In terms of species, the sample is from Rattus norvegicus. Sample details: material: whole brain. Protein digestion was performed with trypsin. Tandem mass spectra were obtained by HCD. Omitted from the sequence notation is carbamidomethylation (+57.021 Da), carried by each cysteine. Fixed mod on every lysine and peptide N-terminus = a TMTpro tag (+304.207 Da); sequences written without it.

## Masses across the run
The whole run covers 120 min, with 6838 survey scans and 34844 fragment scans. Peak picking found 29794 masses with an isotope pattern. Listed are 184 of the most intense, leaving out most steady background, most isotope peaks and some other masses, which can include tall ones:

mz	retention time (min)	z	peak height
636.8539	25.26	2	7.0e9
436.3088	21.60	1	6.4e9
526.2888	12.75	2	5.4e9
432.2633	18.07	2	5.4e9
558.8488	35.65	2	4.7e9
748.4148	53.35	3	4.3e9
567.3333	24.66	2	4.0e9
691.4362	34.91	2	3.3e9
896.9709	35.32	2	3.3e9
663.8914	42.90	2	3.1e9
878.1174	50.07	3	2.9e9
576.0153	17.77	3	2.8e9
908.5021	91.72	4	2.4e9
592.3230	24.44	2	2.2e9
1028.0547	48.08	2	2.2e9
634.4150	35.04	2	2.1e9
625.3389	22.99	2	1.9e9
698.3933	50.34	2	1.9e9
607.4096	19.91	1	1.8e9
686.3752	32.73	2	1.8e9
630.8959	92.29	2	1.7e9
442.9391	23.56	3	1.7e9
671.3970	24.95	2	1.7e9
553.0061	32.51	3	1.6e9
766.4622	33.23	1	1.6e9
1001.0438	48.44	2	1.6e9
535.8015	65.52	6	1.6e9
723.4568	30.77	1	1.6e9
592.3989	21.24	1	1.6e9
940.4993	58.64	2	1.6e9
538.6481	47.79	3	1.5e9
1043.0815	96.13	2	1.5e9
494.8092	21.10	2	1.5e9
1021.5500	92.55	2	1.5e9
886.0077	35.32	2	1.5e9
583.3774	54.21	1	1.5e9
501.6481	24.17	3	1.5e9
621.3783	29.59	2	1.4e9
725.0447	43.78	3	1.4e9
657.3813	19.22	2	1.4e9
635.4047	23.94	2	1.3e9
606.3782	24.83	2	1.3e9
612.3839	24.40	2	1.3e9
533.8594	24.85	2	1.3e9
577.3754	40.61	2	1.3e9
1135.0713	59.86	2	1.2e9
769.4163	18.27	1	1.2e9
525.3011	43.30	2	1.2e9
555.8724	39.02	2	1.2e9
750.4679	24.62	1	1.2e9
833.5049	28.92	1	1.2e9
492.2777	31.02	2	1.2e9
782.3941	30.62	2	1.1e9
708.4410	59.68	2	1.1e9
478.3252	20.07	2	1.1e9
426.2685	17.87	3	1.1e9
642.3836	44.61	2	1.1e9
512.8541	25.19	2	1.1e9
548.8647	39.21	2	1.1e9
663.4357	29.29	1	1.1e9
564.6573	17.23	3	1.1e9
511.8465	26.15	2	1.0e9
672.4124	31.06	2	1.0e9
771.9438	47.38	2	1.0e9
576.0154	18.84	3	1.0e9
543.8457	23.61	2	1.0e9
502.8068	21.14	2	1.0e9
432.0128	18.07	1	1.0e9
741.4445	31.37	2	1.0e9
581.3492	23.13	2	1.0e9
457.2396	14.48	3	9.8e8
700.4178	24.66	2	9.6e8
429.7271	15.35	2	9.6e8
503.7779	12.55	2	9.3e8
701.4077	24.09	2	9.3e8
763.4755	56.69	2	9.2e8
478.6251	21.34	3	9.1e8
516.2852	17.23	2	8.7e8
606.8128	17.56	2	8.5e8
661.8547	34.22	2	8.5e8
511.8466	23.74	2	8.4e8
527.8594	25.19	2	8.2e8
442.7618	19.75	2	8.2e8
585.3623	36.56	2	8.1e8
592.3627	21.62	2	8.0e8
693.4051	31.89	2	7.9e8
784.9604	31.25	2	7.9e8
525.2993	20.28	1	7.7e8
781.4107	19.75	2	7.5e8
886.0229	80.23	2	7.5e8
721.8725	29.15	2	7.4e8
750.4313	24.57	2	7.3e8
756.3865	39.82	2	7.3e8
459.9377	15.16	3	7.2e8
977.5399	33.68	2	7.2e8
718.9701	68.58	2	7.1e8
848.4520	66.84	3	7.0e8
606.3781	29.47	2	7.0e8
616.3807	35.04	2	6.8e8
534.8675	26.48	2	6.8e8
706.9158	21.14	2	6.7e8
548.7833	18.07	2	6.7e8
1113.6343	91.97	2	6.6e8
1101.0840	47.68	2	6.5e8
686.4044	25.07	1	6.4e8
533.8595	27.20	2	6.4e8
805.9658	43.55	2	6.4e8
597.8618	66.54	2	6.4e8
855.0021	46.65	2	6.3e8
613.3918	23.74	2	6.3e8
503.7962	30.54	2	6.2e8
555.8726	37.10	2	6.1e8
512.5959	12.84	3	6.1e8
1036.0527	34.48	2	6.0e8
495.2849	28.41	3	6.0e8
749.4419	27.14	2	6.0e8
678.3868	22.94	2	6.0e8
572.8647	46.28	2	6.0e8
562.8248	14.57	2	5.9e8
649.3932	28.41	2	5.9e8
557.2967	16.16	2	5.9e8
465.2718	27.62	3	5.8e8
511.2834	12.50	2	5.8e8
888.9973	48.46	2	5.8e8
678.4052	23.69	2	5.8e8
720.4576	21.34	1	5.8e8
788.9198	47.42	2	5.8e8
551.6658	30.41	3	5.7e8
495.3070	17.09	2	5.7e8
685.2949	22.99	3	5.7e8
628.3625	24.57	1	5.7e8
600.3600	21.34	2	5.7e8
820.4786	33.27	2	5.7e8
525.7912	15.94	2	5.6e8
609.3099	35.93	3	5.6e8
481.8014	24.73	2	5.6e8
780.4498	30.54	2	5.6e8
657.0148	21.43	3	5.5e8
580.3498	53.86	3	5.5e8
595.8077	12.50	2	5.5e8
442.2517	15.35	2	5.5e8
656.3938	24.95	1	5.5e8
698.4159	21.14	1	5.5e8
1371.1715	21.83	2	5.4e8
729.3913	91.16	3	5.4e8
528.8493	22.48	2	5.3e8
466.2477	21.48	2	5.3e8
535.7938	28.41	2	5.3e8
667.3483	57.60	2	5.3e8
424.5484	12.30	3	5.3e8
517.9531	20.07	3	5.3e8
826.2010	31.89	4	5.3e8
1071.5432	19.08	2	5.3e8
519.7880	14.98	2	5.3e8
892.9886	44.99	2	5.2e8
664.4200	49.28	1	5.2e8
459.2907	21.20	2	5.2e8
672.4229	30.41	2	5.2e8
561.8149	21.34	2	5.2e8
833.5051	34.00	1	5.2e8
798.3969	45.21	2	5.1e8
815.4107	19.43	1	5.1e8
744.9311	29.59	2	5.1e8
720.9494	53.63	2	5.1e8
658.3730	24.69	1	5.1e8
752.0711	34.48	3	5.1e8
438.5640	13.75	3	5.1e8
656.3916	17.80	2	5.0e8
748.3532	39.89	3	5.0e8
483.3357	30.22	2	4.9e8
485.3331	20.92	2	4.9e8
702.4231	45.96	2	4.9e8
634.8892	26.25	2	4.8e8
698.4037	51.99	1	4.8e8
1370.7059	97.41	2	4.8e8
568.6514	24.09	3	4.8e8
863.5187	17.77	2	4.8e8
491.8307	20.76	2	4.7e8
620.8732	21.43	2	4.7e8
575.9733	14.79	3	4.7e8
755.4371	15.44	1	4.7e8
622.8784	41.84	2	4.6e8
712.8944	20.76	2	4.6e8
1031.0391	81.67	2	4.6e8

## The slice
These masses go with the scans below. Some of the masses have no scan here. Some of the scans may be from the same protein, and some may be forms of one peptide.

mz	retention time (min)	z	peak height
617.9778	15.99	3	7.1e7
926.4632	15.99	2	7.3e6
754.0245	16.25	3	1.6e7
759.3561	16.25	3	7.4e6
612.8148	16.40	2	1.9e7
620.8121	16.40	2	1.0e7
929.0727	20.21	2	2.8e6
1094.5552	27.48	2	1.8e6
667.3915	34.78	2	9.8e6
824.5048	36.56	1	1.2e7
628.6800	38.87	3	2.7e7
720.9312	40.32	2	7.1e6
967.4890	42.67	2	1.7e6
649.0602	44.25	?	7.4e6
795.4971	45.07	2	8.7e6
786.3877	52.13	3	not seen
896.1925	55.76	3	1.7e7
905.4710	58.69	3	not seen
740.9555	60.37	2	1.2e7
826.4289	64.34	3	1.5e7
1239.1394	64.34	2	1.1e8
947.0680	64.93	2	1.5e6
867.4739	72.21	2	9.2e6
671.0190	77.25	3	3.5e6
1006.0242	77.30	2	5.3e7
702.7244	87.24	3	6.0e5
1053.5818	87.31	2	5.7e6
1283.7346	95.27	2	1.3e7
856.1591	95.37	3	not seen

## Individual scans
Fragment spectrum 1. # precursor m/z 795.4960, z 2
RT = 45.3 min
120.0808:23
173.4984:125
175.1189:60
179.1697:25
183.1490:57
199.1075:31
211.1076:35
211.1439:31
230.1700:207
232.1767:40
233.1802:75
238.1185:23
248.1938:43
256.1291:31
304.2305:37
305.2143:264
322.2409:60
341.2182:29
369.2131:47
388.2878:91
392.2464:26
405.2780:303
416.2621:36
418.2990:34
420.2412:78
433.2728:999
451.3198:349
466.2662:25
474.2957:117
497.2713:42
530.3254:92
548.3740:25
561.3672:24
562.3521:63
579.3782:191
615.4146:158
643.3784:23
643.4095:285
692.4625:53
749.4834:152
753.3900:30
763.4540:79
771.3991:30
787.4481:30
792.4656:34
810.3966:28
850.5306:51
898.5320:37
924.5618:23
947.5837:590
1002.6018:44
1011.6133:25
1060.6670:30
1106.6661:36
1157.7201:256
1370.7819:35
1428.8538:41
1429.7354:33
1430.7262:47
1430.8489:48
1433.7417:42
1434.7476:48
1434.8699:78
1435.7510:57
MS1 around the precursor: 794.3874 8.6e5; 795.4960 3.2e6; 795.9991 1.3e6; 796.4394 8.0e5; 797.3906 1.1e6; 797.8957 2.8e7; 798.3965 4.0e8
Annotation:
m/z 183.1490: internal PL-CO
m/z 199.1075: internal PT
m/z 211.1439: internal PL
m/z 238.1185: internal PTG-H2O
m/z 256.1291: internal PTG
m/z 305.2143: whole tag
m/z 369.2131: internal LPTG
m/z 405.2780: a1
m/z 433.2728: b1
m/z 451.3198: y1
m/z 466.2662: internal PLPTG
m/z 474.2957: y6^2+
m/z 497.2713: internal PTGLQ
m/z 530.3254: b2
m/z 561.3672: y2-H2O
m/z 562.3521: y2-NH3
m/z 579.3782: y2
m/z 615.4146: a3
m/z 643.4095: b3
m/z 692.4625: y3
m/z 749.4834: y4
m/z 850.5306: y5
m/z 898.5320: b6
m/z 947.5837: y6
m/z 1011.6133: b7
m/z 1060.6670: y7
m/z 1157.7201: y8
Putative peptide: QPLPTGLQK
Assignment confidence: 99%
Source protein: Vacuolar protein sorting-associated protein 33A (Vps33a, A0A9K3Y802)

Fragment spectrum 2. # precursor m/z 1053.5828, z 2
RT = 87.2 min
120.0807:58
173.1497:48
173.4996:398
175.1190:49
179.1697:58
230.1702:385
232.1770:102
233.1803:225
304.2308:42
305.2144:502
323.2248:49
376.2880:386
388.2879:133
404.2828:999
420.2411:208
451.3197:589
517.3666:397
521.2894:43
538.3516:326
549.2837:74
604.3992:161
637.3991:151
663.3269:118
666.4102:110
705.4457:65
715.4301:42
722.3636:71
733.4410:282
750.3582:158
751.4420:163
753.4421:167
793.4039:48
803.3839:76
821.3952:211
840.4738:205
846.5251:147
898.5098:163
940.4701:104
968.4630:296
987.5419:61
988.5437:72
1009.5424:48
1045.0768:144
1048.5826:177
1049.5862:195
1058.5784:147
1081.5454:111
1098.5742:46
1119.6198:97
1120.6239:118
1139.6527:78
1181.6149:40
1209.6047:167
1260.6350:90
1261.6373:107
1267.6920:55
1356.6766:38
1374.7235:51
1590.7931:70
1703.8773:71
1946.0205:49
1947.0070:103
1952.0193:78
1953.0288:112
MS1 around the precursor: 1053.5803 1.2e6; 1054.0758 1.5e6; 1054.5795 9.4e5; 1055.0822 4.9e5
Annotation:
m/z 120.0807: Imm-F
m/z 305.2144: whole tag
m/z 376.2880: a1
m/z 404.2828: b1
m/z 451.3197: y1
m/z 517.3666: b2
m/z 538.3516: y2
m/z 604.3992: b3
m/z 666.4102: y3
m/z 705.4457: a4
m/z 715.4301: b4-H2O
m/z 733.4410: b4
m/z 753.4421: y4
m/z 840.4738: y5
m/z 846.5251: b5
m/z 987.5419: y6
m/z 988.5437: y6 isotope
m/z 1045.0768: parent-NH3^2+
m/z 1048.5826: b7
m/z 1049.5862: b7 isotope
m/z 1058.5784: y7
m/z 1119.6198: b8
m/z 1120.6239: b8 isotope
m/z 1260.6350: y9
m/z 1261.6373: y9 isotope
Putative peptide: VISELSDAFSSQSK
Assignment confidence: 99%
Source protein: Sorbin and SH3 domain containing 1 (Sorbs1, A0ABK0LDC1)

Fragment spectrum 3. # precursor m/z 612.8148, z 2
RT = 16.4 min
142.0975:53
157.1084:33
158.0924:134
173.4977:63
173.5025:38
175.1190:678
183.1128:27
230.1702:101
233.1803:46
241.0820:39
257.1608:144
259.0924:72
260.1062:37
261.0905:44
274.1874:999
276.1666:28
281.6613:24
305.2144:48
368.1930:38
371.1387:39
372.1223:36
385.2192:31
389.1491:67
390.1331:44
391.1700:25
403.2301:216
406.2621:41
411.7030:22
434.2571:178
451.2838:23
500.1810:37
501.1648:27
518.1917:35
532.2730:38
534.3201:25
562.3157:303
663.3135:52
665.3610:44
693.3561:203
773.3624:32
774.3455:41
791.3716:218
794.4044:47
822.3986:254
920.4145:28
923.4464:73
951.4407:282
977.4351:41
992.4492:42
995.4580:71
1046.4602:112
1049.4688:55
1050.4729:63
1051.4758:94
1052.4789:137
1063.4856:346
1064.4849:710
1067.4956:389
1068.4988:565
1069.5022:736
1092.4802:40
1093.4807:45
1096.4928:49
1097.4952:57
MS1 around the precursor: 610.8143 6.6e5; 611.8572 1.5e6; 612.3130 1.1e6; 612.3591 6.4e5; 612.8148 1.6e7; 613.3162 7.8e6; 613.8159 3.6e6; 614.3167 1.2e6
Annotation:
m/z 157.1084: y1-H2O
m/z 158.0924: y1-NH3
m/z 175.1190: y1
m/z 241.0820: internal EE-H2O
m/z 257.1608: y2-NH3
m/z 259.0924: internal EE
m/z 260.1062: internal QM
m/z 261.0905: internal ME
m/z 274.1874: y2
m/z 305.2144: whole tag
m/z 371.1387: internal QME-H2O
m/z 372.1223: internal MEE-H2O
m/z 385.2192: y3-H2O
m/z 389.1491: internal QME
m/z 390.1331: internal MEE
m/z 403.2301: y3
m/z 406.2621: a1
m/z 434.2571: b1
m/z 518.1917: internal QMEE
m/z 532.2730: y4
m/z 534.3201: a2
m/z 562.3157: b2
m/z 663.3135: y5
m/z 665.3610: a3
m/z 693.3561: b3
m/z 773.3624: y6-H2O
m/z 774.3455: y6-NH3
m/z 791.3716: y6
m/z 794.4044: a4
m/z 822.3986: b4
m/z 923.4464: a5
m/z 951.4407: b5
Putative peptide: EQMEEVR
Assignment confidence: 99%
Source protein: Apolipoprotein E (Apoe, P02650)

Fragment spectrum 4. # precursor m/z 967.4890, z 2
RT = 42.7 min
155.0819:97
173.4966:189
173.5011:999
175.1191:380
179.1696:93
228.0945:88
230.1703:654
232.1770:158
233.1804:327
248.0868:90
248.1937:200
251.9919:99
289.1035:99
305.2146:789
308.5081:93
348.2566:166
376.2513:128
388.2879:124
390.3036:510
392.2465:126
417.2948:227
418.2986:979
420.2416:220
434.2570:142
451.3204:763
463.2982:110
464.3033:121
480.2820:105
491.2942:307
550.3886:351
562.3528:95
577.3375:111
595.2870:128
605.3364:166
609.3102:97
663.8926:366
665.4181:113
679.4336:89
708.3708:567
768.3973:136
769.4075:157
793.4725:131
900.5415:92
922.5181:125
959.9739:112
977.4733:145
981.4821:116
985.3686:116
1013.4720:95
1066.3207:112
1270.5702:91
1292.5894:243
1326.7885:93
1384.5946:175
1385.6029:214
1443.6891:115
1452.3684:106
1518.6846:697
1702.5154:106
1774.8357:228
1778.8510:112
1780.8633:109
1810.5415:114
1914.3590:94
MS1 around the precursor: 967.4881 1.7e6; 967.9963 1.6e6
Annotation:
m/z 305.2146: whole tag
m/z 451.3204: y1
m/z 463.2982: a1
m/z 491.2942: b1
m/z 550.3886: y2
m/z 577.3375: a2
m/z 605.3364: b2
m/z 665.4181: y3
m/z 768.3973: b3
m/z 793.4725: y4
m/z 922.5181: y5
m/z 1384.5946: b8
m/z 1385.6029: b8 isotope
m/z 1443.6891: y9
Putative peptide: WNYEDEQDVK
Assignment confidence: 99%
Source protein: Glucosidase, alpha; neutral C (Ganc, D4A7G5)

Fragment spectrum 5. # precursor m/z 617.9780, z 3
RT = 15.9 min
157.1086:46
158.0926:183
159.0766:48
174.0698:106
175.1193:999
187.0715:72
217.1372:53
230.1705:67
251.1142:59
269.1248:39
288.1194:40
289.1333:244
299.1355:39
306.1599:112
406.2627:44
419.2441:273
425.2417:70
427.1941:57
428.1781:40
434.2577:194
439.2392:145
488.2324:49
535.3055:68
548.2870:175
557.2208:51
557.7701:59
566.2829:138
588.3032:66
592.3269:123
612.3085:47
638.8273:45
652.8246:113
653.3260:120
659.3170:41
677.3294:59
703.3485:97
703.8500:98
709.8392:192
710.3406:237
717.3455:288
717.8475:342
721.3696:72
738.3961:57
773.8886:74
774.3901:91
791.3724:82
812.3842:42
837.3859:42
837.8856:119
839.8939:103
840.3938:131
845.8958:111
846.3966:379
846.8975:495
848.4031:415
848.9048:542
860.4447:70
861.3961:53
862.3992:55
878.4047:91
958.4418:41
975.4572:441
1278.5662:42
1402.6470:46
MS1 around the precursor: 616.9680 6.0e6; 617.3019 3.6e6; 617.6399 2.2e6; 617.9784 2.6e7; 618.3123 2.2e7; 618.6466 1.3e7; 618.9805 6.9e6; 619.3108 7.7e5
Annotation:
m/z 157.1086: y1-H2O
m/z 158.0926: y1-NH3
m/z 159.0766: internal TG
m/z 175.1193: y1
m/z 187.0715: internal GE
m/z 288.1194: internal TGE
m/z 289.1333: y2-NH3
m/z 299.1355: internal PSN
m/z 306.1599: y2
m/z 406.2627: a1
m/z 419.2441: y3
m/z 428.1781: internal PSNE
m/z 434.2577: b1
m/z 439.2392: b5^2+
m/z 488.2324: y8^2+
m/z 535.3055: b2
m/z 548.2870: y4
m/z 557.2208: internal PSNEE
m/z 557.7701: y9-NH3^2+
m/z 566.2829: y9^2+
m/z 588.3032: b8^2+
m/z 592.3269: b3
m/z 612.3085: parent-NH3^3+
m/z 652.8246: b9^2+
m/z 653.3260: b9^2+ isotope
m/z 659.3170: y11^2+
m/z 677.3294: y5
m/z 709.8392: y12^2+
m/z 710.3406: y12^2+ isotope
m/z 717.3455: b10^2+
m/z 717.8475: b10^2+ isotope
m/z 721.3696: b4
m/z 773.8886: b11^2+
m/z 774.3901: b11^2+ isotope
m/z 791.3724: y6
m/z 860.4447: b5-NH3
m/z 878.4047: y7
m/z 975.4572: y8
Putative peptide: ETGERPSNEEIMR
Assignment confidence: 99%
Source protein: Mitochondrial proton/calcium exchanger protein (Letm1, Q5XIN6)

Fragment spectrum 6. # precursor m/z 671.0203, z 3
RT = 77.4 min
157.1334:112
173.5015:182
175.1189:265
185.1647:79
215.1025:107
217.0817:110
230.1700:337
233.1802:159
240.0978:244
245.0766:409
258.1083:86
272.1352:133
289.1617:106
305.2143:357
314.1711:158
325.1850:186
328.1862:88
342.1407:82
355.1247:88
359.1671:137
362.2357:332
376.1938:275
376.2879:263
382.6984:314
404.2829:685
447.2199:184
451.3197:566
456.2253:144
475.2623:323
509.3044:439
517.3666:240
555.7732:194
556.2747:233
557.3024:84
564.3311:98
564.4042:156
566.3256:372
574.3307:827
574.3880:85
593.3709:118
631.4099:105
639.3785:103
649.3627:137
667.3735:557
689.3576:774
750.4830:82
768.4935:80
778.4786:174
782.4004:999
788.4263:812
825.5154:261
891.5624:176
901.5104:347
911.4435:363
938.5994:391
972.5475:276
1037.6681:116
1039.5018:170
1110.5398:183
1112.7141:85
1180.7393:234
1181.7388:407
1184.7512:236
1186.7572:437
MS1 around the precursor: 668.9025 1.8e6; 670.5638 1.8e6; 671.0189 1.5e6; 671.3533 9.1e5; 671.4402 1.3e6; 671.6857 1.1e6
Annotation:
m/z 175.1189: y1
m/z 215.1025: internal VD
m/z 217.0817: internal TD
m/z 240.0978: internal EQ-H2O
m/z 245.0766: internal DE
m/z 258.1083: internal EQ
m/z 272.1352: y2-NH3
m/z 289.1617: y2
m/z 305.2143: whole tag
m/z 314.1711: internal VDV
m/z 328.1862: internal IVD
m/z 359.1671: y3-NH3
m/z 362.2357: b1
m/z 376.1938: y3
m/z 475.2623: y4
m/z 509.3044: b2
m/z 557.3024: y5-NH3
m/z 566.3256: b3
m/z 574.3307: y5
m/z 639.3785: a4
m/z 649.3627: b4-H2O
m/z 667.3735: b4
m/z 689.3576: y6
m/z 782.4004: b5
m/z 788.4263: y7
m/z 901.5104: y8
m/z 911.4435: b6
m/z 972.5475: y9
m/z 1039.5018: b7
m/z 1110.5398: b8
Putative peptide: GFGTDEQAIVDVVSNR
Assignment confidence: 99%
Source protein: Annexin (Anxa7, F7F6D1)

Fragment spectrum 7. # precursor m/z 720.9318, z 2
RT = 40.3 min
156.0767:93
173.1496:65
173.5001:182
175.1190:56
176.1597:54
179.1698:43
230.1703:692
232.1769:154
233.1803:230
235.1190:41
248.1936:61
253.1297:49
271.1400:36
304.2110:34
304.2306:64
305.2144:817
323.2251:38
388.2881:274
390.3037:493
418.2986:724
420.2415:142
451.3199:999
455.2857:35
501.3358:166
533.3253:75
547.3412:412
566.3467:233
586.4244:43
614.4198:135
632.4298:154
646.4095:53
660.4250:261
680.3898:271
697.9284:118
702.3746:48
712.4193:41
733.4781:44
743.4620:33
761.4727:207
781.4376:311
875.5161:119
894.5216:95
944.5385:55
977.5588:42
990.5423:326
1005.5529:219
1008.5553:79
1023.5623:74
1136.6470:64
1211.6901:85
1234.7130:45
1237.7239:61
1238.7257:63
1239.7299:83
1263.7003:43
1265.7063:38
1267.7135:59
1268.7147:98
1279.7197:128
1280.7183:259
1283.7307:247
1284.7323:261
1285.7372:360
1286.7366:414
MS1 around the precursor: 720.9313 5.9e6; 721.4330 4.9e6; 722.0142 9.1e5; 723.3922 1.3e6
Annotation:
m/z 305.2144: whole tag
m/z 390.3037: a1
m/z 418.2986: b1
m/z 451.3199: y1
m/z 547.3412: b2
m/z 566.3467: y2
m/z 632.4298: a3
m/z 660.4250: b3
m/z 680.3898: y3
m/z 712.4193: parent-NH3^2+
m/z 733.4781: a4
m/z 743.4620: b4-H2O
m/z 761.4727: b4
m/z 781.4376: y4
m/z 875.5161: b5
m/z 894.5216: y5
m/z 990.5423: b6
m/z 1005.5529: y6-H2O
m/z 1023.5623: y6
Putative peptide: LEITNDK
Assignment confidence: 65%
Could also be: LEITDNK - 10%
Two adjacent residues could be the other way round.

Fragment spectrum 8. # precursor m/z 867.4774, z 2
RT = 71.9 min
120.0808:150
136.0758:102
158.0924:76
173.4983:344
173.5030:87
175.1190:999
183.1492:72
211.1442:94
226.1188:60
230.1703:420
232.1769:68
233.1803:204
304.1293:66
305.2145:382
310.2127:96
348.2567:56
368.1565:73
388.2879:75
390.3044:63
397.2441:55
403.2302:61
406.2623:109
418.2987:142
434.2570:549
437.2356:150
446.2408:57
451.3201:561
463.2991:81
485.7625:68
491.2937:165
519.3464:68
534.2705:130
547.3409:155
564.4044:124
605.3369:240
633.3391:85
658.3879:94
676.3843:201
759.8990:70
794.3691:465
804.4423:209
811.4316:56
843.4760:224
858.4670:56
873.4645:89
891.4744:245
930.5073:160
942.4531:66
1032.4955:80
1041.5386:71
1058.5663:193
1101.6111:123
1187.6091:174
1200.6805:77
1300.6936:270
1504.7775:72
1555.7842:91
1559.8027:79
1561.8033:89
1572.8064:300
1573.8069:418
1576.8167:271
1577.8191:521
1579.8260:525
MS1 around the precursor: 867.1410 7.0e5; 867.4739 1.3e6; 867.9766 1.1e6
Annotation:
m/z 158.0924: y1-NH3
m/z 175.1190: y1
m/z 305.2145: whole tag
m/z 310.2127: internal PLV
m/z 397.2441: internal SPLV
m/z 403.2302: y3
m/z 406.2623: a1
m/z 434.2570: b1
m/z 519.3464: a2
m/z 534.2705: y4
m/z 547.3409: b2
m/z 633.3391: y5
m/z 676.3843: b3
m/z 804.4423: b4
m/z 843.4760: y7
m/z 858.4670: parent-H2O^2+
m/z 873.4645: b5-H2O
m/z 891.4744: b5
m/z 930.5073: y8
m/z 1041.5386: y9-NH3
m/z 1058.5663: y9
m/z 1101.6111: b7
m/z 1187.6091: y10
m/z 1200.6805: b8
m/z 1300.6936: y11
Putative peptide: EIEQSPLVMLDR
Assignment confidence: 99%
Source protein: Diacylglycerol kinase gamma (Dgkg, P49620)

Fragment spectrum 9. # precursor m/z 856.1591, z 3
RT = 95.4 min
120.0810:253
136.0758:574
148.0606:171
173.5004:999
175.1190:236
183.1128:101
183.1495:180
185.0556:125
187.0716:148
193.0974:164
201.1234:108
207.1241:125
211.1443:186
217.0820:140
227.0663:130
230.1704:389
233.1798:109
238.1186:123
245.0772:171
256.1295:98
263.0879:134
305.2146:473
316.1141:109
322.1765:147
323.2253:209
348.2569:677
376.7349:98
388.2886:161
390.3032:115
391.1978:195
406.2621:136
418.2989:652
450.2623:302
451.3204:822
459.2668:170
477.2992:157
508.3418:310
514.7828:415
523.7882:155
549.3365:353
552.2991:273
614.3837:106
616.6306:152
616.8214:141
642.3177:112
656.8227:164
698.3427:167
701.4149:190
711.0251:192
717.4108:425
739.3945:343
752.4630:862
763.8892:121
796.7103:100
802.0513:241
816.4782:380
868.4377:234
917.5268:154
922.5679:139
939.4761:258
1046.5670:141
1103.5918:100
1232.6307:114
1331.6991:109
Annotation:
m/z 120.0810: Imm-F
m/z 305.2146: whole tag
m/z 316.1141: internal EGE
m/z 376.7349: y4^2+
m/z 390.3032: a1
m/z 418.2989: b1
m/z 451.3204: y1
m/z 508.3418: y2
m/z 717.4108: b4
m/z 752.4630: y4
m/z 816.4782: b5
m/z 917.5268: b6
m/z 922.5679: y6
m/z 1046.5670: b7
m/z 1103.5918: b8
m/z 1232.6307: b9
m/z 1331.6991: b10
Putative peptide: LPSDVTEGEVISLGLPFGK
Assignment confidence: 99%
Source protein: Polypyrimidine tract-binding protein 1 (Ptbp1, Q00438)

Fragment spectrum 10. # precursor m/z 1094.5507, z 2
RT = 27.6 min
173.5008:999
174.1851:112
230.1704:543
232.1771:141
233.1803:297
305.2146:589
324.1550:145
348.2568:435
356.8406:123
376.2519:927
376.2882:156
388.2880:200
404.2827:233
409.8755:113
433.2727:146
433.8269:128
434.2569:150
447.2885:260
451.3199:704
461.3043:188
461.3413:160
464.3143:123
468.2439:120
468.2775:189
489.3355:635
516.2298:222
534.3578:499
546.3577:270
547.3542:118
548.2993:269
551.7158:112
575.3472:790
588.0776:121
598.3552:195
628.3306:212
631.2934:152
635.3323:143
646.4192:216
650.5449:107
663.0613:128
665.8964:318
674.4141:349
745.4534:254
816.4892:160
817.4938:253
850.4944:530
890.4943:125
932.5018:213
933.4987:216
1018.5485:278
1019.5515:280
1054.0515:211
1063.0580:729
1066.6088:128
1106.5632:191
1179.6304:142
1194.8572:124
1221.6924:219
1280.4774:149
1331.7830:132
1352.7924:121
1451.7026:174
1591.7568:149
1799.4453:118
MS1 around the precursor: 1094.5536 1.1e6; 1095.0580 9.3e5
Annotation:
m/z 305.2146: whole tag
m/z 348.2568: a1
m/z 376.2519: b1
m/z 451.3199: y1
m/z 461.3413: a2
m/z 489.3355: b2
m/z 534.3578: y2-CH4SO
m/z 546.3577: b3
m/z 598.3552: y2
m/z 646.4192: a4
m/z 674.4141: b4
m/z 745.4534: b5
m/z 816.4892: b6
m/z 932.5018: y6-CH4SO
m/z 933.4987: y6-CH4SO isotope
m/z 1018.5485: b8
m/z 1019.5515: b8 isotope
m/z 1106.5632: y8-CH4SO
Putative peptide: ALGQAASDSSGPEDM(+15.99)K
Assignment confidence: 99%
Source protein: Nodal modulator 1 (Nomo1, D3ZSA9)

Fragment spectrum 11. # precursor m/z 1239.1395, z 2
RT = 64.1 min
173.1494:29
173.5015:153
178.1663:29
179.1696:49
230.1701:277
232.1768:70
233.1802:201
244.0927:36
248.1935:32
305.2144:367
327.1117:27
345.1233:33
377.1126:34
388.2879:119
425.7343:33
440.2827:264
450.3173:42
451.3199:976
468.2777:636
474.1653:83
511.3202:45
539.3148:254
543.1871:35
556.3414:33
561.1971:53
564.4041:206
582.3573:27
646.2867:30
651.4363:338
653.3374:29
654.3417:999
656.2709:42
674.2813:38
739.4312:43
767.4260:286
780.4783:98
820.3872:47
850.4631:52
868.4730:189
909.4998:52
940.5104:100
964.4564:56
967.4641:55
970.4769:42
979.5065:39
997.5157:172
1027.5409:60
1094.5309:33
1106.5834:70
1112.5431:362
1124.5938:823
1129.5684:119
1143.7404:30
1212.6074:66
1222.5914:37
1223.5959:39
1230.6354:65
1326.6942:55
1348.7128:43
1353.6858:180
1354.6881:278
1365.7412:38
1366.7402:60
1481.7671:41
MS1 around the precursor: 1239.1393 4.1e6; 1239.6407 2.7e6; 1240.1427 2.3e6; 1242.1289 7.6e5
Annotation:
m/z 244.0927: internal DQ
m/z 305.2144: whole tag
m/z 327.1117: internal PSC-H2O
m/z 345.1233: internal PSC
m/z 377.1126: internal SCE
m/z 440.2827: a1
m/z 451.3199: y1
m/z 468.2777: b1
m/z 474.1653: internal PSCE
m/z 511.3202: a2
m/z 539.3148: b2
m/z 561.1971: internal PSCES
m/z 564.4041: y2
m/z 651.4363: y3
m/z 654.3417: b3
m/z 674.2813: internal PSCESL
m/z 739.4312: a4
m/z 767.4260: b4
m/z 780.4783: y4
m/z 850.4631: b5-H2O
m/z 868.4730: b5
m/z 940.5104: y5
m/z 979.5065: b6-H2O
m/z 997.5157: b6
m/z 1027.5409: y6
m/z 1094.5309: b7-H2O
m/z 1106.5834: y7-H2O
m/z 1112.5431: b7
m/z 1124.5938: y7
m/z 1222.5914: b8-H2O
m/z 1223.5959: b8-H2O isotope
m/z 1230.6354: parent-NH3^2+
m/z 1348.7128: y9-NH3
m/z 1353.6858: b9
m/z 1354.6881: b9 isotope
m/z 1365.7412: y9
m/z 1366.7402: y9 isotope
Putative peptide: YADLTEDQLPSCESLK
Assignment confidence: 99%
Source protein: Phosphoglycerate mutase 1 (Pgam1, P25113)

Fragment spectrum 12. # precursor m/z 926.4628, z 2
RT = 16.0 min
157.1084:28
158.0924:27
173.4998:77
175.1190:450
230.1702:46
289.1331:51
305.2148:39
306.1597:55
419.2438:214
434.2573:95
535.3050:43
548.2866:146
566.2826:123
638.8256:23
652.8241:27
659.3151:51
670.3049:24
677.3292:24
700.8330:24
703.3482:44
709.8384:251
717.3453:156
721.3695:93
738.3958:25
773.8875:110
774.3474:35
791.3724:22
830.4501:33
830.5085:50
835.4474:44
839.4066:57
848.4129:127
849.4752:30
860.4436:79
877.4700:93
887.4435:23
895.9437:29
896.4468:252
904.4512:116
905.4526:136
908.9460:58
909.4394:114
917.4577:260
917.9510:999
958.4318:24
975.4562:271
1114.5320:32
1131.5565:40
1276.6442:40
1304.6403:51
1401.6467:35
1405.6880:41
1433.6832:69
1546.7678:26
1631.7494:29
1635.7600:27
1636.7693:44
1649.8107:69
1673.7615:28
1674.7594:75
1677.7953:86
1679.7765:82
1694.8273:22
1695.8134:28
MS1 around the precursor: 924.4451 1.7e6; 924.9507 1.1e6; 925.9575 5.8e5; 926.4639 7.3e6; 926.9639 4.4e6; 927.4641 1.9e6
The same neutral mass as scan 5, in a different charge state and at about the same time. The peaks in common include scan 5's y3, y4, y5, y6, y8, y9^2+, y11^2+ and y12^2+.
Annotation:
m/z 157.1084: y1-H2O
m/z 158.0924: y1-NH3
m/z 175.1190: y1
m/z 289.1331: y2-NH3
m/z 305.2148: whole tag
m/z 306.1597: y2
m/z 419.2438: y3
m/z 434.2573: b1
m/z 535.3050: b2
m/z 548.2866: y4
m/z 566.2826: y9^2+
m/z 652.8241: b9^2+
m/z 659.3151: y11^2+
m/z 670.3049: internal PSNEEI
m/z 677.3292: y5
m/z 700.8330: y12-H2O^2+
m/z 709.8384: y12^2+
m/z 717.3453: b10^2+
m/z 721.3695: b4
m/z 773.8875: b11^2+
m/z 774.3474: y6-NH3
m/z 791.3724: y6
m/z 839.4066: b12^2+
m/z 849.4752: a5
m/z 860.4436: b5-NH3
m/z 877.4700: b5
m/z 917.4577: parent-H2O^2+
m/z 917.9510: parent-NH3^2+
m/z 958.4318: y8-NH3
m/z 975.4562: y8
m/z 1114.5320: y9-NH3
m/z 1131.5565: y9
m/z 1276.6442: a9
m/z 1304.6403: b9
m/z 1401.6467: y12-NH3
m/z 1405.6880: a10
m/z 1433.6832: b10
m/z 1546.7678: b11
m/z 1649.8107: a12
m/z 1677.7953: b12
Putative peptide: ETGERPSNEEIMR
Assignment confidence: 99%
Source protein: Mitochondrial proton/calcium exchanger protein (Letm1, Q5XIN6)

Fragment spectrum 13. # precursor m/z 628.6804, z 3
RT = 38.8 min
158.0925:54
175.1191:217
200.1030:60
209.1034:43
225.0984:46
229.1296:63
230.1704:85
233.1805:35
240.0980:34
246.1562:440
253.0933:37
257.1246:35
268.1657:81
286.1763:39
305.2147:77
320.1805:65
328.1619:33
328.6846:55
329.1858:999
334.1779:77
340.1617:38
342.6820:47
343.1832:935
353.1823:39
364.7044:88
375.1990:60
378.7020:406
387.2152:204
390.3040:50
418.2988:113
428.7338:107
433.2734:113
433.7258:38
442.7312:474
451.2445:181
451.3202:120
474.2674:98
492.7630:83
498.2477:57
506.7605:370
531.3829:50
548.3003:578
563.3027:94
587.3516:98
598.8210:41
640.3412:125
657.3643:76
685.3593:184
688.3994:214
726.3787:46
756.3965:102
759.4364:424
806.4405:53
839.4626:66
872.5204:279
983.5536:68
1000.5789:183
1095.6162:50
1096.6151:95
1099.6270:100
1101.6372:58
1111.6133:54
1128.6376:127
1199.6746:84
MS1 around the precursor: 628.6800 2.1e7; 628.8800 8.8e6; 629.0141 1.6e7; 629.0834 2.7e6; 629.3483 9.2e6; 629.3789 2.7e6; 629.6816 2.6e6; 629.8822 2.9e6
Annotation:
m/z 158.0925: y1-NH3
m/z 175.1191: y1
m/z 200.1030: internal AQ
m/z 209.1034: internal HA
m/z 225.0984: internal DH-CO
m/z 229.1296: y2-NH3
m/z 246.1562: y2
m/z 253.0933: internal DH
m/z 257.1246: internal QQ
m/z 268.1657: internal LAT-H2O
m/z 286.1763: internal LAT
m/z 305.2147: whole tag
m/z 328.1619: internal AQQ
m/z 334.1779: b3-H2O^2+
m/z 343.1832: b3^2+
m/z 375.1990: y3
m/z 378.7020: b4^2+
m/z 433.2734: b1
m/z 433.7258: b5-H2O^2+
m/z 442.7312: b5^2+
m/z 474.2674: y4
m/z 498.2477: b6-NH3^2+
m/z 506.7605: b6^2+
m/z 548.3003: b2
m/z 563.3027: b7^2+
m/z 587.3516: y5
m/z 598.8210: b8^2+
m/z 640.3412: b9-H2O^2+
m/z 657.3643: a3
m/z 685.3593: b3
m/z 688.3994: y6
m/z 726.3787: y13^2+
m/z 756.3965: b4
m/z 759.4364: y7
m/z 872.5204: y8
m/z 983.5536: y9-NH3
m/z 1000.5789: y9
m/z 1111.6133: y10-NH3
m/z 1128.6376: y10
m/z 1199.6746: y11
Putative peptide: QDHAQQLATIVEAR
Assignment confidence: 99%
Source protein: Nuclear mitotic apparatus protein 1 (Numa1, F1LW91)

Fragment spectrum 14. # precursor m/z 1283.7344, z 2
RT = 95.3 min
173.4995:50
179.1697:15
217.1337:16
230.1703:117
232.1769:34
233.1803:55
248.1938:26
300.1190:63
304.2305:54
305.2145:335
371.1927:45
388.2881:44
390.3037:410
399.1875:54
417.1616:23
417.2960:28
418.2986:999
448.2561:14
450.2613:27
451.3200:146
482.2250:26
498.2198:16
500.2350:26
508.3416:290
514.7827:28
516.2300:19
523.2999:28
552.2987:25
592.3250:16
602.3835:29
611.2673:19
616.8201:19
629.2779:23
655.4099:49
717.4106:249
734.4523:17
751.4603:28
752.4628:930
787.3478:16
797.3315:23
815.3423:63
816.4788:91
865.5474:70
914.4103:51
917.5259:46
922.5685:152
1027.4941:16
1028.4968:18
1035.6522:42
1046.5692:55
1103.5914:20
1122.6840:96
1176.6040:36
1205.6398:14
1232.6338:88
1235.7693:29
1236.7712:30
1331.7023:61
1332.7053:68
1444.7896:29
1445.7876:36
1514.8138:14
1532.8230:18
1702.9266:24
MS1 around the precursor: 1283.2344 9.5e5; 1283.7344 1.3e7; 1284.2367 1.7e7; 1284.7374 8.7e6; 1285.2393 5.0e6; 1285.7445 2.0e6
The same neutral mass as scan 9, in a different charge state and at about the same time. The peaks in common include that scan's b7, b8, b9, b10, y1, y2, y4 and y6.
Annotation:
m/z 300.1190: internal PSD
m/z 305.2145: whole tag
m/z 390.3037: a1
m/z 399.1875: internal PSDV
m/z 417.1616: internal TEGE
m/z 418.2986: b1
m/z 451.3200: y1
m/z 500.2350: internal PSDVT
m/z 508.3416: y2
m/z 602.3835: b3
m/z 629.2779: internal PSDVTE
m/z 655.4099: y3
m/z 717.4106: b4
m/z 734.4523: y4-H2O
m/z 752.4628: y4
m/z 816.4788: b5
m/z 865.5474: y5
m/z 917.5259: b6
m/z 922.5685: y6
m/z 1035.6522: y7
m/z 1046.5692: b7
m/z 1103.5914: b8
m/z 1122.6840: y8
m/z 1232.6338: b9
m/z 1235.7693: y9
m/z 1236.7712: y9 isotope
m/z 1331.7023: b10
m/z 1332.7053: b10 isotope
m/z 1444.7896: b11
m/z 1445.7876: b11 isotope
Putative peptide: LPSDVTEGEVISLGLPFGK
Assignment confidence: 99%
Source protein: Polypyrimidine tract-binding protein 1 (Ptbp1, Q00438)

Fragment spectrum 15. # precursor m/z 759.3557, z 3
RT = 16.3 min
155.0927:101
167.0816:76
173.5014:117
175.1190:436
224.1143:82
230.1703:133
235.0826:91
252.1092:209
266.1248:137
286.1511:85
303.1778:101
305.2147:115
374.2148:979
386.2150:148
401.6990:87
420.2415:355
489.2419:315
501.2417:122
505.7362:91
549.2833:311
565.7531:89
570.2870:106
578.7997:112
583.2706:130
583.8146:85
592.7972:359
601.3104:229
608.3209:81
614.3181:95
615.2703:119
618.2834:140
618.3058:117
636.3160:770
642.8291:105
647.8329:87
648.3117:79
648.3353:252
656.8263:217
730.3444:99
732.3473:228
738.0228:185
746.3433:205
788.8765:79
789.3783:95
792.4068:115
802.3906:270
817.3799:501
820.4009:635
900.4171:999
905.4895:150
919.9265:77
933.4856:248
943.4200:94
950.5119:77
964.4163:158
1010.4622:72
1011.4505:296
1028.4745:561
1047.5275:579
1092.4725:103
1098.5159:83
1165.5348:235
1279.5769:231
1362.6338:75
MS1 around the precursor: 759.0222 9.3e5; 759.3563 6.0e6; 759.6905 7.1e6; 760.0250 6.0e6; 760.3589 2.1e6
Annotation:
m/z 175.1190: y1
m/z 224.1143: internal NH-CO
m/z 252.1092: internal NH
m/z 266.1248: internal HQ
m/z 286.1511: y2-NH3
m/z 303.1778: y2
m/z 305.2147: whole tag
m/z 374.2148: y3
m/z 420.2415: b1
m/z 489.2419: y4
m/z 549.2833: b2
m/z 583.2706: y10-CH4SO^2+
m/z 592.7972: b8^2+
m/z 608.3209: a3
m/z 615.2703: y10^2+
m/z 618.2834: y5
m/z 618.3058: b3-H2O
m/z 636.3160: b3
m/z 648.3117: b9-NH3^2+
m/z 656.8263: b9^2+
m/z 730.3444: b10^2+
m/z 738.0228: parent-CH4SO^3+
m/z 746.3433: y6
m/z 792.4068: a5
m/z 802.3906: b5-H2O
m/z 817.3799: y7
m/z 820.4009: b5
m/z 900.4171: y8-CH4SO
m/z 905.4895: a6
m/z 933.4856: b6
m/z 943.4200: b14-NH3^2+
m/z 964.4163: y8
m/z 1028.4745: y9-CH4SO
m/z 1047.5275: b7
m/z 1092.4725: y9
m/z 1165.5348: y10-CH4SO
m/z 1279.5769: y11-CH4SO
Putative peptide: DESPSINHQM(+15.99)AQEDAQR
Assignment confidence: 99%
Source protein: Annexin (Anxa7, F7F6D1)

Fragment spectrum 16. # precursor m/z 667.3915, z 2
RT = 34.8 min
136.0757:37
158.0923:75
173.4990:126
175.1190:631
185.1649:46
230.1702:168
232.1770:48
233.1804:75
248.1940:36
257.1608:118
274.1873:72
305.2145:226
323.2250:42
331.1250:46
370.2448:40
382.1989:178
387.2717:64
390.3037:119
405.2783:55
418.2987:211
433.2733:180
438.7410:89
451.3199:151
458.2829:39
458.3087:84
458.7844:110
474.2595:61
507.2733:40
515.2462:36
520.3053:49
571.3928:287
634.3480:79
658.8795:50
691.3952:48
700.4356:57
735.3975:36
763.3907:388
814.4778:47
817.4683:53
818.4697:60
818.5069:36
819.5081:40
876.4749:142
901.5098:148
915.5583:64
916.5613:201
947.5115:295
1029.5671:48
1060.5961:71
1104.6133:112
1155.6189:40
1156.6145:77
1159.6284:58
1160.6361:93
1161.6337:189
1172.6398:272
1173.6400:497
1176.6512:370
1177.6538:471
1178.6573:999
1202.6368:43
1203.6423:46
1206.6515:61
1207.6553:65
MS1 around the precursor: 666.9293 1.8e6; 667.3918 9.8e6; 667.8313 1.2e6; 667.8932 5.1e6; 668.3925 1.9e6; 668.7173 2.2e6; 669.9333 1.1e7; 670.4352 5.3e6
Annotation:
m/z 158.0923: y1-NH3
m/z 175.1190: y1
m/z 257.1608: y2-NH3
m/z 274.1873: y2
m/z 305.2145: whole tag
m/z 331.1250: internal SNE
m/z 370.2448: y3-NH3
m/z 387.2717: y3
m/z 405.2783: a1
m/z 433.2733: b1
m/z 458.3087: y4
m/z 520.3053: b2
m/z 571.3928: y5
m/z 634.3480: b3
m/z 658.8795: parent-NH3^2+
m/z 700.4356: y6
m/z 735.3975: a4
m/z 763.3907: b4
m/z 814.4778: y7
m/z 876.4749: b5
m/z 901.5098: y8
m/z 947.5115: b6
m/z 1060.5961: b7
Putative peptide: QSNELALVR
Assignment confidence: 99%
Source protein: Ribosome-binding protein 1 (Rrbp1, F1M853)

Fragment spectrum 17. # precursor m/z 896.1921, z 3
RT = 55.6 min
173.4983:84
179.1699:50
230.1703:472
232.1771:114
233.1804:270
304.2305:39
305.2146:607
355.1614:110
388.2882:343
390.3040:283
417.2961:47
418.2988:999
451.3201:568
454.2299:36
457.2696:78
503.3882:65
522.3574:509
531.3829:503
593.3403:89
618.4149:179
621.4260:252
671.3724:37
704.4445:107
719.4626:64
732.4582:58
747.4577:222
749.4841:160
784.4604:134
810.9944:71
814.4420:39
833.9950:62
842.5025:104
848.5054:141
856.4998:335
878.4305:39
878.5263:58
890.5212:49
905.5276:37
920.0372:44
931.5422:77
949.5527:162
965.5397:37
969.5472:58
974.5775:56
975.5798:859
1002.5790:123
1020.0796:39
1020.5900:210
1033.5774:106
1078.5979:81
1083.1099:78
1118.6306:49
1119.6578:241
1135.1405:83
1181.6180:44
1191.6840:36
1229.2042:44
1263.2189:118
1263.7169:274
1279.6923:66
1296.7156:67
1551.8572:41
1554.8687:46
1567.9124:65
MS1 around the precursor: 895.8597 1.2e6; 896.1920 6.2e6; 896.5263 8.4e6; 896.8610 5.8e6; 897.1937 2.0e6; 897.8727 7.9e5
Annotation:
m/z 305.2146: whole tag
m/z 355.1614: internal PEQ
m/z 390.3040: a1
m/z 418.2988: b1
m/z 451.3201: y1
m/z 454.2299: internal PEQV
m/z 503.3882: a2
m/z 522.3574: y2
m/z 531.3829: b2
m/z 593.3403: internal CK
m/z 618.4149: b3
m/z 621.4260: y3
m/z 704.4445: y7^2+
m/z 719.4626: a4
m/z 732.4582: y4-NH3
m/z 747.4577: b4
m/z 749.4841: y4
m/z 784.4604: y8^2+
m/z 833.9950: y9^2+
m/z 848.5054: b5
m/z 856.4998: b10^2+
m/z 878.5263: y5
m/z 890.5212: parent-NH3^3+
m/z 920.0372: y11^2+
m/z 931.5422: b6-H2O
m/z 949.5527: b6
m/z 969.5472: b12^2+
m/z 975.5798: y6
m/z 1002.5790: b7-H2O
m/z 1020.5900: b7
m/z 1033.5774: b13^2+
m/z 1078.5979: y14^2+
m/z 1083.1099: b14^2+
m/z 1118.6306: b15^2+
m/z 1119.6578: b8
m/z 1135.1405: y15^2+
m/z 1279.6923: b9
m/z 1567.9124: y8
Putative peptide: LISETTAVCKPEQVAK
Assignment confidence: 99%
Source protein: 3-dehydrosphinganine reductase (Kdsr, A0A8I6AMK1)

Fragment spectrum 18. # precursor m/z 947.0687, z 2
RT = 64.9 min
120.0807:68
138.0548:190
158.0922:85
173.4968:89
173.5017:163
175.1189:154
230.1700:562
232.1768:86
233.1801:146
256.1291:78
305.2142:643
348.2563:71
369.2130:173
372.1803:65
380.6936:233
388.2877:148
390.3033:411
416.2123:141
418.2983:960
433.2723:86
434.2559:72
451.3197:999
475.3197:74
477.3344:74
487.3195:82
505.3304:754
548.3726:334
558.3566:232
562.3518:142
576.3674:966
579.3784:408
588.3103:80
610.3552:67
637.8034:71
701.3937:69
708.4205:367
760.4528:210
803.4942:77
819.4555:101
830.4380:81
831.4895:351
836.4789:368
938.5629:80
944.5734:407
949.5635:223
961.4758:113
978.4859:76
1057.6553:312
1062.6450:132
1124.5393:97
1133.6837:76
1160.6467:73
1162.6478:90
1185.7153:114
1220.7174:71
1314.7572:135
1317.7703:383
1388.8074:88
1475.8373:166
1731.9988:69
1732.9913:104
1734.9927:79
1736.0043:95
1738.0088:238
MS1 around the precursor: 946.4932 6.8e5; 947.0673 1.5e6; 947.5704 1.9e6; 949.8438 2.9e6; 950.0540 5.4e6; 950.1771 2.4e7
Annotation:
m/z 256.1291: internal SAP
m/z 305.2142: whole tag
m/z 369.2130: internal PSAL
m/z 390.3033: a1
m/z 418.2983: b1
m/z 451.3197: y1
m/z 477.3344: a2
m/z 487.3195: b2-H2O
m/z 505.3304: b2
m/z 548.3726: a3
m/z 558.3566: b3-H2O
m/z 562.3518: y2-NH3
m/z 576.3674: b3
m/z 579.3784: y2
m/z 610.3552: internal PSALLQ
m/z 708.4205: y3
m/z 760.4528: b5
m/z 803.4942: a6
m/z 819.4555: y4-NH3
m/z 831.4895: b6
m/z 836.4789: y4
m/z 938.5629: parent-NH3^2+
m/z 944.5734: b7
m/z 949.5635: y5
m/z 1057.6553: b8
m/z 1062.6450: y6
m/z 1133.6837: y7
m/z 1185.7153: b9
m/z 1220.7174: y8
m/z 1314.7572: b10
m/z 1317.7703: y9
m/z 1388.8074: y10
m/z 1475.8373: y11
Putative peptide: LSAPSALLQEQK
Assignment confidence: 99%
Source protein: Sorbin and SH3 domain containing 1 (Sorbs1, A0ABK0LDC1)

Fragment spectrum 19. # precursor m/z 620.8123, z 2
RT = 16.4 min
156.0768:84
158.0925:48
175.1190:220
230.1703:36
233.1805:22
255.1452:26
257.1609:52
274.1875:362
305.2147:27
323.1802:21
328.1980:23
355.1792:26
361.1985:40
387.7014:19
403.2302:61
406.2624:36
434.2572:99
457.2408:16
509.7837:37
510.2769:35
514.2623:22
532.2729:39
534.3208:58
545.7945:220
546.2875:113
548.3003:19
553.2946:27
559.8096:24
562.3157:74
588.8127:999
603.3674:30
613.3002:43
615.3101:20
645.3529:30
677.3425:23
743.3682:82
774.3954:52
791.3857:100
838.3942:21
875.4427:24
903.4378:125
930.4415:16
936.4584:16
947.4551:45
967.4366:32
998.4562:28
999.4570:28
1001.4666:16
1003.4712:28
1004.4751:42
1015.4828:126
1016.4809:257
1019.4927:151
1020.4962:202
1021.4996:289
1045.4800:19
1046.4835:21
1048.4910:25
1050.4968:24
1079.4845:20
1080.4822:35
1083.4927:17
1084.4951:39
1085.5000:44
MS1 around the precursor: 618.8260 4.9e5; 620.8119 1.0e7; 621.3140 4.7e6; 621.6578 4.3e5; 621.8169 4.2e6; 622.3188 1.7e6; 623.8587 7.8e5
Compared with scan 3, this peptide measures about 16.00 Da heavier. Shared peaks include that scan's b1, b2, y1, y2, y3 and y4. Moved by the same mass: scan 3's b4 to 838.3942, b5 to 967.4366.
Annotation:
m/z 158.0925: y1-NH3
m/z 175.1190: y1
m/z 257.1609: y2-NH3
m/z 274.1875: y2
m/z 305.2147: whole tag
m/z 403.2302: y3
m/z 406.2624: a1
m/z 434.2572: b1
m/z 514.2623: y4-H2O
m/z 532.2729: y4
m/z 534.3208: a2
m/z 562.3157: b2
m/z 588.8127: parent-CH4SO^2+
m/z 615.3101: y5-CH4SO
m/z 645.3529: b3-CH4SO
m/z 743.3682: y6-CH4SO
m/z 774.3954: b4-CH4SO
m/z 838.3942: b4
m/z 903.4378: b5-CH4SO
m/z 967.4366: b5
m/z 1048.4910: b6-H2O
Putative peptide: EQM(+15.99)EEVR
Assignment confidence: 99%
Source protein: Apolipoprotein E (Apoe, P02650)

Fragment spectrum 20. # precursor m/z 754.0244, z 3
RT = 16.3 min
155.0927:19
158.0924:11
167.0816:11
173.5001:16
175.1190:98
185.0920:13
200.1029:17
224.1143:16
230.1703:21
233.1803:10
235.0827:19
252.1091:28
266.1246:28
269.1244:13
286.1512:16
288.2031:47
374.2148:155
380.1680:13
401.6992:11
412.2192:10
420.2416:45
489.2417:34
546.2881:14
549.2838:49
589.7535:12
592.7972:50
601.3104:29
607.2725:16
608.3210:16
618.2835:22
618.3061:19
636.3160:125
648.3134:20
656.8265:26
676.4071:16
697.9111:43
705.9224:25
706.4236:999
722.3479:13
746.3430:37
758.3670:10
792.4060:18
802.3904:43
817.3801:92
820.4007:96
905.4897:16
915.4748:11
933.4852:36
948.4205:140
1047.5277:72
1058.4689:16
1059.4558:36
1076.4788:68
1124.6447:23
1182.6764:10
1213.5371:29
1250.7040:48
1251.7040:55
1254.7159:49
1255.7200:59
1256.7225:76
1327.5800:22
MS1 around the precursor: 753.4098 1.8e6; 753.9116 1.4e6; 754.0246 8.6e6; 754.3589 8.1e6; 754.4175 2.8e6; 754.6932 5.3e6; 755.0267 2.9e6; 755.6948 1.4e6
Relative to scan 15, this peptide measures about 15.99 Da lighter. Shared peaks include scan 15's b8^2+, b9^2+, y1, y3, y4, y5, y6 and y7. Moved by the same mass, divided by the ion's charge: scan 15's b10^2+ to 722.3479, y8 to 948.4205, y9 to 1076.4788, y10^2+ to 607.2725.
Annotation:
m/z 158.0924: y1-NH3
m/z 167.0816: internal SP-H2O
m/z 175.1190: y1
m/z 185.0920: internal SP
m/z 200.1029: internal AQ
m/z 224.1143: internal NH-CO
m/z 252.1091: internal NH
m/z 266.1246: internal HQ
m/z 286.1512: y2-NH3
m/z 374.2148: y3
m/z 380.1680: internal NHQ
m/z 412.2192: internal PSIN
m/z 420.2416: b1
m/z 489.2417: y4
m/z 549.2838: b2
m/z 592.7972: b8^2+
m/z 607.2725: y10^2+
m/z 608.3210: a3
m/z 618.2835: y5
m/z 618.3061: b3-H2O
m/z 636.3160: b3
m/z 648.3134: b9-NH3^2+
m/z 656.8265: b9^2+
m/z 722.3479: b10^2+
m/z 746.3430: y6
m/z 792.4060: a5
m/z 802.3904: b5-H2O
m/z 817.3801: y7
m/z 820.4007: b5
m/z 905.4897: a6
m/z 915.4748: b6-H2O
m/z 933.4852: b6
m/z 948.4205: y8
m/z 1047.5277: b7
m/z 1058.4689: y9-H2O
m/z 1059.4558: y9-NH3
m/z 1076.4788: y9
m/z 1213.5371: y10
m/z 1327.5800: y11
Putative peptide: DESPSINHQMAQEDAQR
Assignment confidence: 99%
Source protein: Annexin (Anxa7, F7F6D1)

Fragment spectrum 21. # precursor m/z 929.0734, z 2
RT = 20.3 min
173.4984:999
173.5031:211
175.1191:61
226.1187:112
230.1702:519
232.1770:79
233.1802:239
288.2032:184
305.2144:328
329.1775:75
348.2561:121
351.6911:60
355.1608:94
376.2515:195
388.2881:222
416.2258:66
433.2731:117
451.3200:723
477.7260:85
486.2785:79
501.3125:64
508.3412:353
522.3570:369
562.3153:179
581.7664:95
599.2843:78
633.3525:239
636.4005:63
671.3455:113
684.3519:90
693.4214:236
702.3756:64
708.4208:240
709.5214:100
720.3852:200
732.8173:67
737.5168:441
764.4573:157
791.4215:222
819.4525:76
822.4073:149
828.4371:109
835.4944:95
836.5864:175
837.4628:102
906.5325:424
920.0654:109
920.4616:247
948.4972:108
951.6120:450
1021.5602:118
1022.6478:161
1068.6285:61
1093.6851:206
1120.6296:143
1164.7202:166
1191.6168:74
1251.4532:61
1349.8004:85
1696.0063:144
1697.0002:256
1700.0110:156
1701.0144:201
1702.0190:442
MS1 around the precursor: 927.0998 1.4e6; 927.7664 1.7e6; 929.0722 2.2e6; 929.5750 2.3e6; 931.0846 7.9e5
Annotation:
m/z 305.2144: whole tag
m/z 451.3200: y1
m/z 508.3412: y2
m/z 636.4005: y3
m/z 693.4214: y4
m/z 709.5214: a1
m/z 737.5168: b1
m/z 764.4573: y5
m/z 835.4944: y6
m/z 836.5864: b2
m/z 906.5325: y7
m/z 920.0654: parent-H2O^2+
m/z 951.6120: b3
m/z 1021.5602: y8
m/z 1022.6478: b4
m/z 1093.6851: b5
m/z 1120.6296: y9
m/z 1164.7202: b6
m/z 1349.8004: b8
Putative peptide: KVDAAAGQGK
Assignment confidence: 99%
Source protein: Ribosome-binding protein 1 (Rrbp1, F1M853)

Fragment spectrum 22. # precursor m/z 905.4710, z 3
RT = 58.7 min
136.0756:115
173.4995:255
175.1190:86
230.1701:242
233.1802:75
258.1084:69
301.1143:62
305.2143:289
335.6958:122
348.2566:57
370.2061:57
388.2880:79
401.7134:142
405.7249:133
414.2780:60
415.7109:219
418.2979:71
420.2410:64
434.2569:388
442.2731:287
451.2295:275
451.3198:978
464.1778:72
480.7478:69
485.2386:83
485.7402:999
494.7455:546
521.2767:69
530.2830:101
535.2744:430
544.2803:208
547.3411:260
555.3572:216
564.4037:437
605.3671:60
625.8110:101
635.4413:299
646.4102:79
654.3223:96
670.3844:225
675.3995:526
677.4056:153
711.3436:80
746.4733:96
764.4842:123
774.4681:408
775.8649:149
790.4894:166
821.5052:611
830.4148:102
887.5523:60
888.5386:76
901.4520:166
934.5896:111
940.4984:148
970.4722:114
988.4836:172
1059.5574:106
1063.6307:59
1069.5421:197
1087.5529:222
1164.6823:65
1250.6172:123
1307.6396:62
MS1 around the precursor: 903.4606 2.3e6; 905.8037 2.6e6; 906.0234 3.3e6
Annotation:
m/z 136.0756: Imm-Y
m/z 258.1084: internal GEA
m/z 301.1143: internal GNE
m/z 305.2143: whole tag
m/z 335.6958: b3^2+
m/z 414.2780: a1
m/z 415.7109: b4^2+
m/z 442.2731: b1
m/z 451.2295: b5^2+
m/z 451.3198: y1
m/z 464.1778: internal YGNE
m/z 485.7402: b6-H2O^2+
m/z 494.7455: b6^2+
m/z 535.2744: b7-H2O^2+
m/z 544.2803: b7^2+
m/z 555.3572: b2
m/z 564.4037: y2
m/z 625.8110: b8^2+
m/z 635.4413: y3
m/z 654.3223: b9^2+
m/z 670.3844: b3
m/z 711.3436: b10^2+
m/z 746.4733: y4-H2O
m/z 764.4842: y4
m/z 775.8649: b11^2+
m/z 821.5052: y5
m/z 830.4148: b4
m/z 901.4520: b5
m/z 934.5896: y6
m/z 970.4722: b6-H2O
m/z 988.4836: b6
m/z 1059.5574: a7
m/z 1063.6307: y7
m/z 1069.5421: b7-H2O
m/z 1087.5529: b7
m/z 1164.6823: y8
m/z 1250.6172: b8
m/z 1307.6396: b9
Putative peptide: HIDCASVYGNETEIGEALK
Assignment confidence: 99%
Source protein: Aldo-keto reductase family 1 member A1 (Akr1a1, P51635)

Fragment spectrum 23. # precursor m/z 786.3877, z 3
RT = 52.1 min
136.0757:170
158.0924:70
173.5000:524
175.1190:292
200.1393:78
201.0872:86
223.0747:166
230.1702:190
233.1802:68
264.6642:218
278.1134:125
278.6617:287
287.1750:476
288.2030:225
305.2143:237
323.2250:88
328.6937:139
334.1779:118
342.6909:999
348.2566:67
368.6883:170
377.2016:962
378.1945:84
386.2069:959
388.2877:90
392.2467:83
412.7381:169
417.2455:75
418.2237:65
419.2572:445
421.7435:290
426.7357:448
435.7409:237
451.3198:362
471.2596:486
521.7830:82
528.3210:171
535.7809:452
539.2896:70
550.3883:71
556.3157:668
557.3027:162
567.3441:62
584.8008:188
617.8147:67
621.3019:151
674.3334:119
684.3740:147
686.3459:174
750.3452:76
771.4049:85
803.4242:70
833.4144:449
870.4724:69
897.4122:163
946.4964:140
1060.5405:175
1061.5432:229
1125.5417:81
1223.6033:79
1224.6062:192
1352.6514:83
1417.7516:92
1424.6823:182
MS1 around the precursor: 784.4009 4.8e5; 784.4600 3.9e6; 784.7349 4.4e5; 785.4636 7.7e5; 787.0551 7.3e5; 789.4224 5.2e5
Annotation:
m/z 136.0757: Imm-Y
m/z 158.0924: y1-NH3
m/z 175.1190: y1
m/z 201.0872: internal AE
m/z 278.1134: internal YN
m/z 278.6617: b2^2+
m/z 288.2030: y2
m/z 305.2143: whole tag
m/z 334.1779: b3-NH3^2+
m/z 342.6909: b3^2+
m/z 377.2016: b4-H2O^2+
m/z 386.2069: b4^2+
m/z 417.2455: y3
m/z 419.2572: b1
m/z 426.7357: b5-H2O^2+
m/z 435.7409: b5^2+
m/z 471.2596: b6^2+
m/z 528.3210: a2
m/z 535.7809: b7^2+
m/z 539.2896: b2-NH3
m/z 556.3157: b2
m/z 557.3027: y5-CH4SO
m/z 621.3019: y5
m/z 674.3334: b9^2+
m/z 684.3740: b3
m/z 686.3459: y6-CH4SO
m/z 750.3452: y6
m/z 771.4049: b4
m/z 833.4144: y7-CH4SO
m/z 870.4724: b5
m/z 897.4122: y7
m/z 946.4964: y8-CH4SO
m/z 1060.5405: y9-CH4SO
m/z 1061.5432: y9-CH4SO isotope
m/z 1223.6033: y10-CH4SO
m/z 1352.6514: y11-CH4SO
Putative peptide: NHQSVAEYNIFEGM(+15.99)ELR
Assignment confidence: 99%
Source protein: Dihydropyrimidinase-related protein 3 (Dpysl3, Q62952)

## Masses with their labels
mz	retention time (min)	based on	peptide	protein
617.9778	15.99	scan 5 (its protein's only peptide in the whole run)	ETGERPSNEEIMR	Letm1 (rests on one peptide)
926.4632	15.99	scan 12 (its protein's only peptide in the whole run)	ETGERPSNEEIMR	Letm1 (rests on one peptide)
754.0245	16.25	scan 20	DESPSINHQMAQEDAQR	Anxa7
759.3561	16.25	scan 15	DESPSINHQM(+15.99)AQEDAQR	Anxa7
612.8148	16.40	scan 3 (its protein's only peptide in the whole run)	EQMEEVR	Apoe (rests on one peptide)
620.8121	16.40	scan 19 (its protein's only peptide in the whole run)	EQM(+15.99)EEVR	Apoe (rests on one peptide)
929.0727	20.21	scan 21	KVDAAAGQGK	Rrbp1
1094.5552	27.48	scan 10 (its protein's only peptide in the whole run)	ALGQAASDSSGPEDM(+15.99)K	Nomo1 (rests on one peptide)
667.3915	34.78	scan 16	QSNELALVR	Rrbp1
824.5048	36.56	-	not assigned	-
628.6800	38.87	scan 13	QDHAQQLATIVEAR	Numa1
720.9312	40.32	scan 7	LEITNDK (uncertain)	-
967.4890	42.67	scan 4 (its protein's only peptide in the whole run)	WNYEDEQDVK	Ganc (rests on one peptide)
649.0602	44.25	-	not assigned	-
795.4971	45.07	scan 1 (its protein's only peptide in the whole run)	QPLPTGLQK	Vps33a (rests on one peptide)
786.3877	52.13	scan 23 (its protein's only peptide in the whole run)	NHQSVAEYNIFEGM(+15.99)ELR	Dpysl3 (rests on one peptide)
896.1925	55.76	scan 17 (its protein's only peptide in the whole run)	LISETTAVCKPEQVAK	Kdsr (rests on one peptide)
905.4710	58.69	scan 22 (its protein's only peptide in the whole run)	HIDCASVYGNETEIGEALK	Akr1a1 (rests on one peptide)
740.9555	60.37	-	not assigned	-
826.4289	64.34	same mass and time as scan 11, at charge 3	YADLTEDQLPSCESLK	Pgam1
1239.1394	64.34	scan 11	YADLTEDQLPSCESLK	Pgam1
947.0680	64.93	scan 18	LSAPSALLQEQK	Sorbs1
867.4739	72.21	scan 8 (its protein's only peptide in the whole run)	EIEQSPLVMLDR	Dgkg (rests on one peptide)
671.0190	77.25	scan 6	GFGTDEQAIVDVVSNR	Anxa7
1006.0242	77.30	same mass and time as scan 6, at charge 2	GFGTDEQAIVDVVSNR	Anxa7
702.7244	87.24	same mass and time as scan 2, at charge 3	VISELSDAFSSQSK	Sorbs1
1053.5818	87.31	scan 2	VISELSDAFSSQSK	Sorbs1
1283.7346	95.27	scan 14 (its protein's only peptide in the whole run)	LPSDVTEGEVISLGLPFGK	Ptbp1 (rests on one peptide)
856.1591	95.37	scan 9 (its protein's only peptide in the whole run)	LPSDVTEGEVISLGLPFGK	Ptbp1 (rests on one peptide)

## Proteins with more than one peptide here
- Scans 2 and 18: 2 peptides of Sorbin and SH3 domain containing 1 (Sorbs1, A0ABK0LDC1). These scans cover residues 594-605 and 1416-1429 of its 1623 residues.
- Scans 6, 15 and 20: 2 peptides of Annexin (Anxa7, F7F6D1). These scans cover residues 209-224 and 341-357 of its 497 residues.
- Scans 16 and 21: 2 peptides of Ribosome-binding protein 1 (Rrbp1, F1M853). These scans cover residues 641-650 and 1294-1302 of its 1453 residues.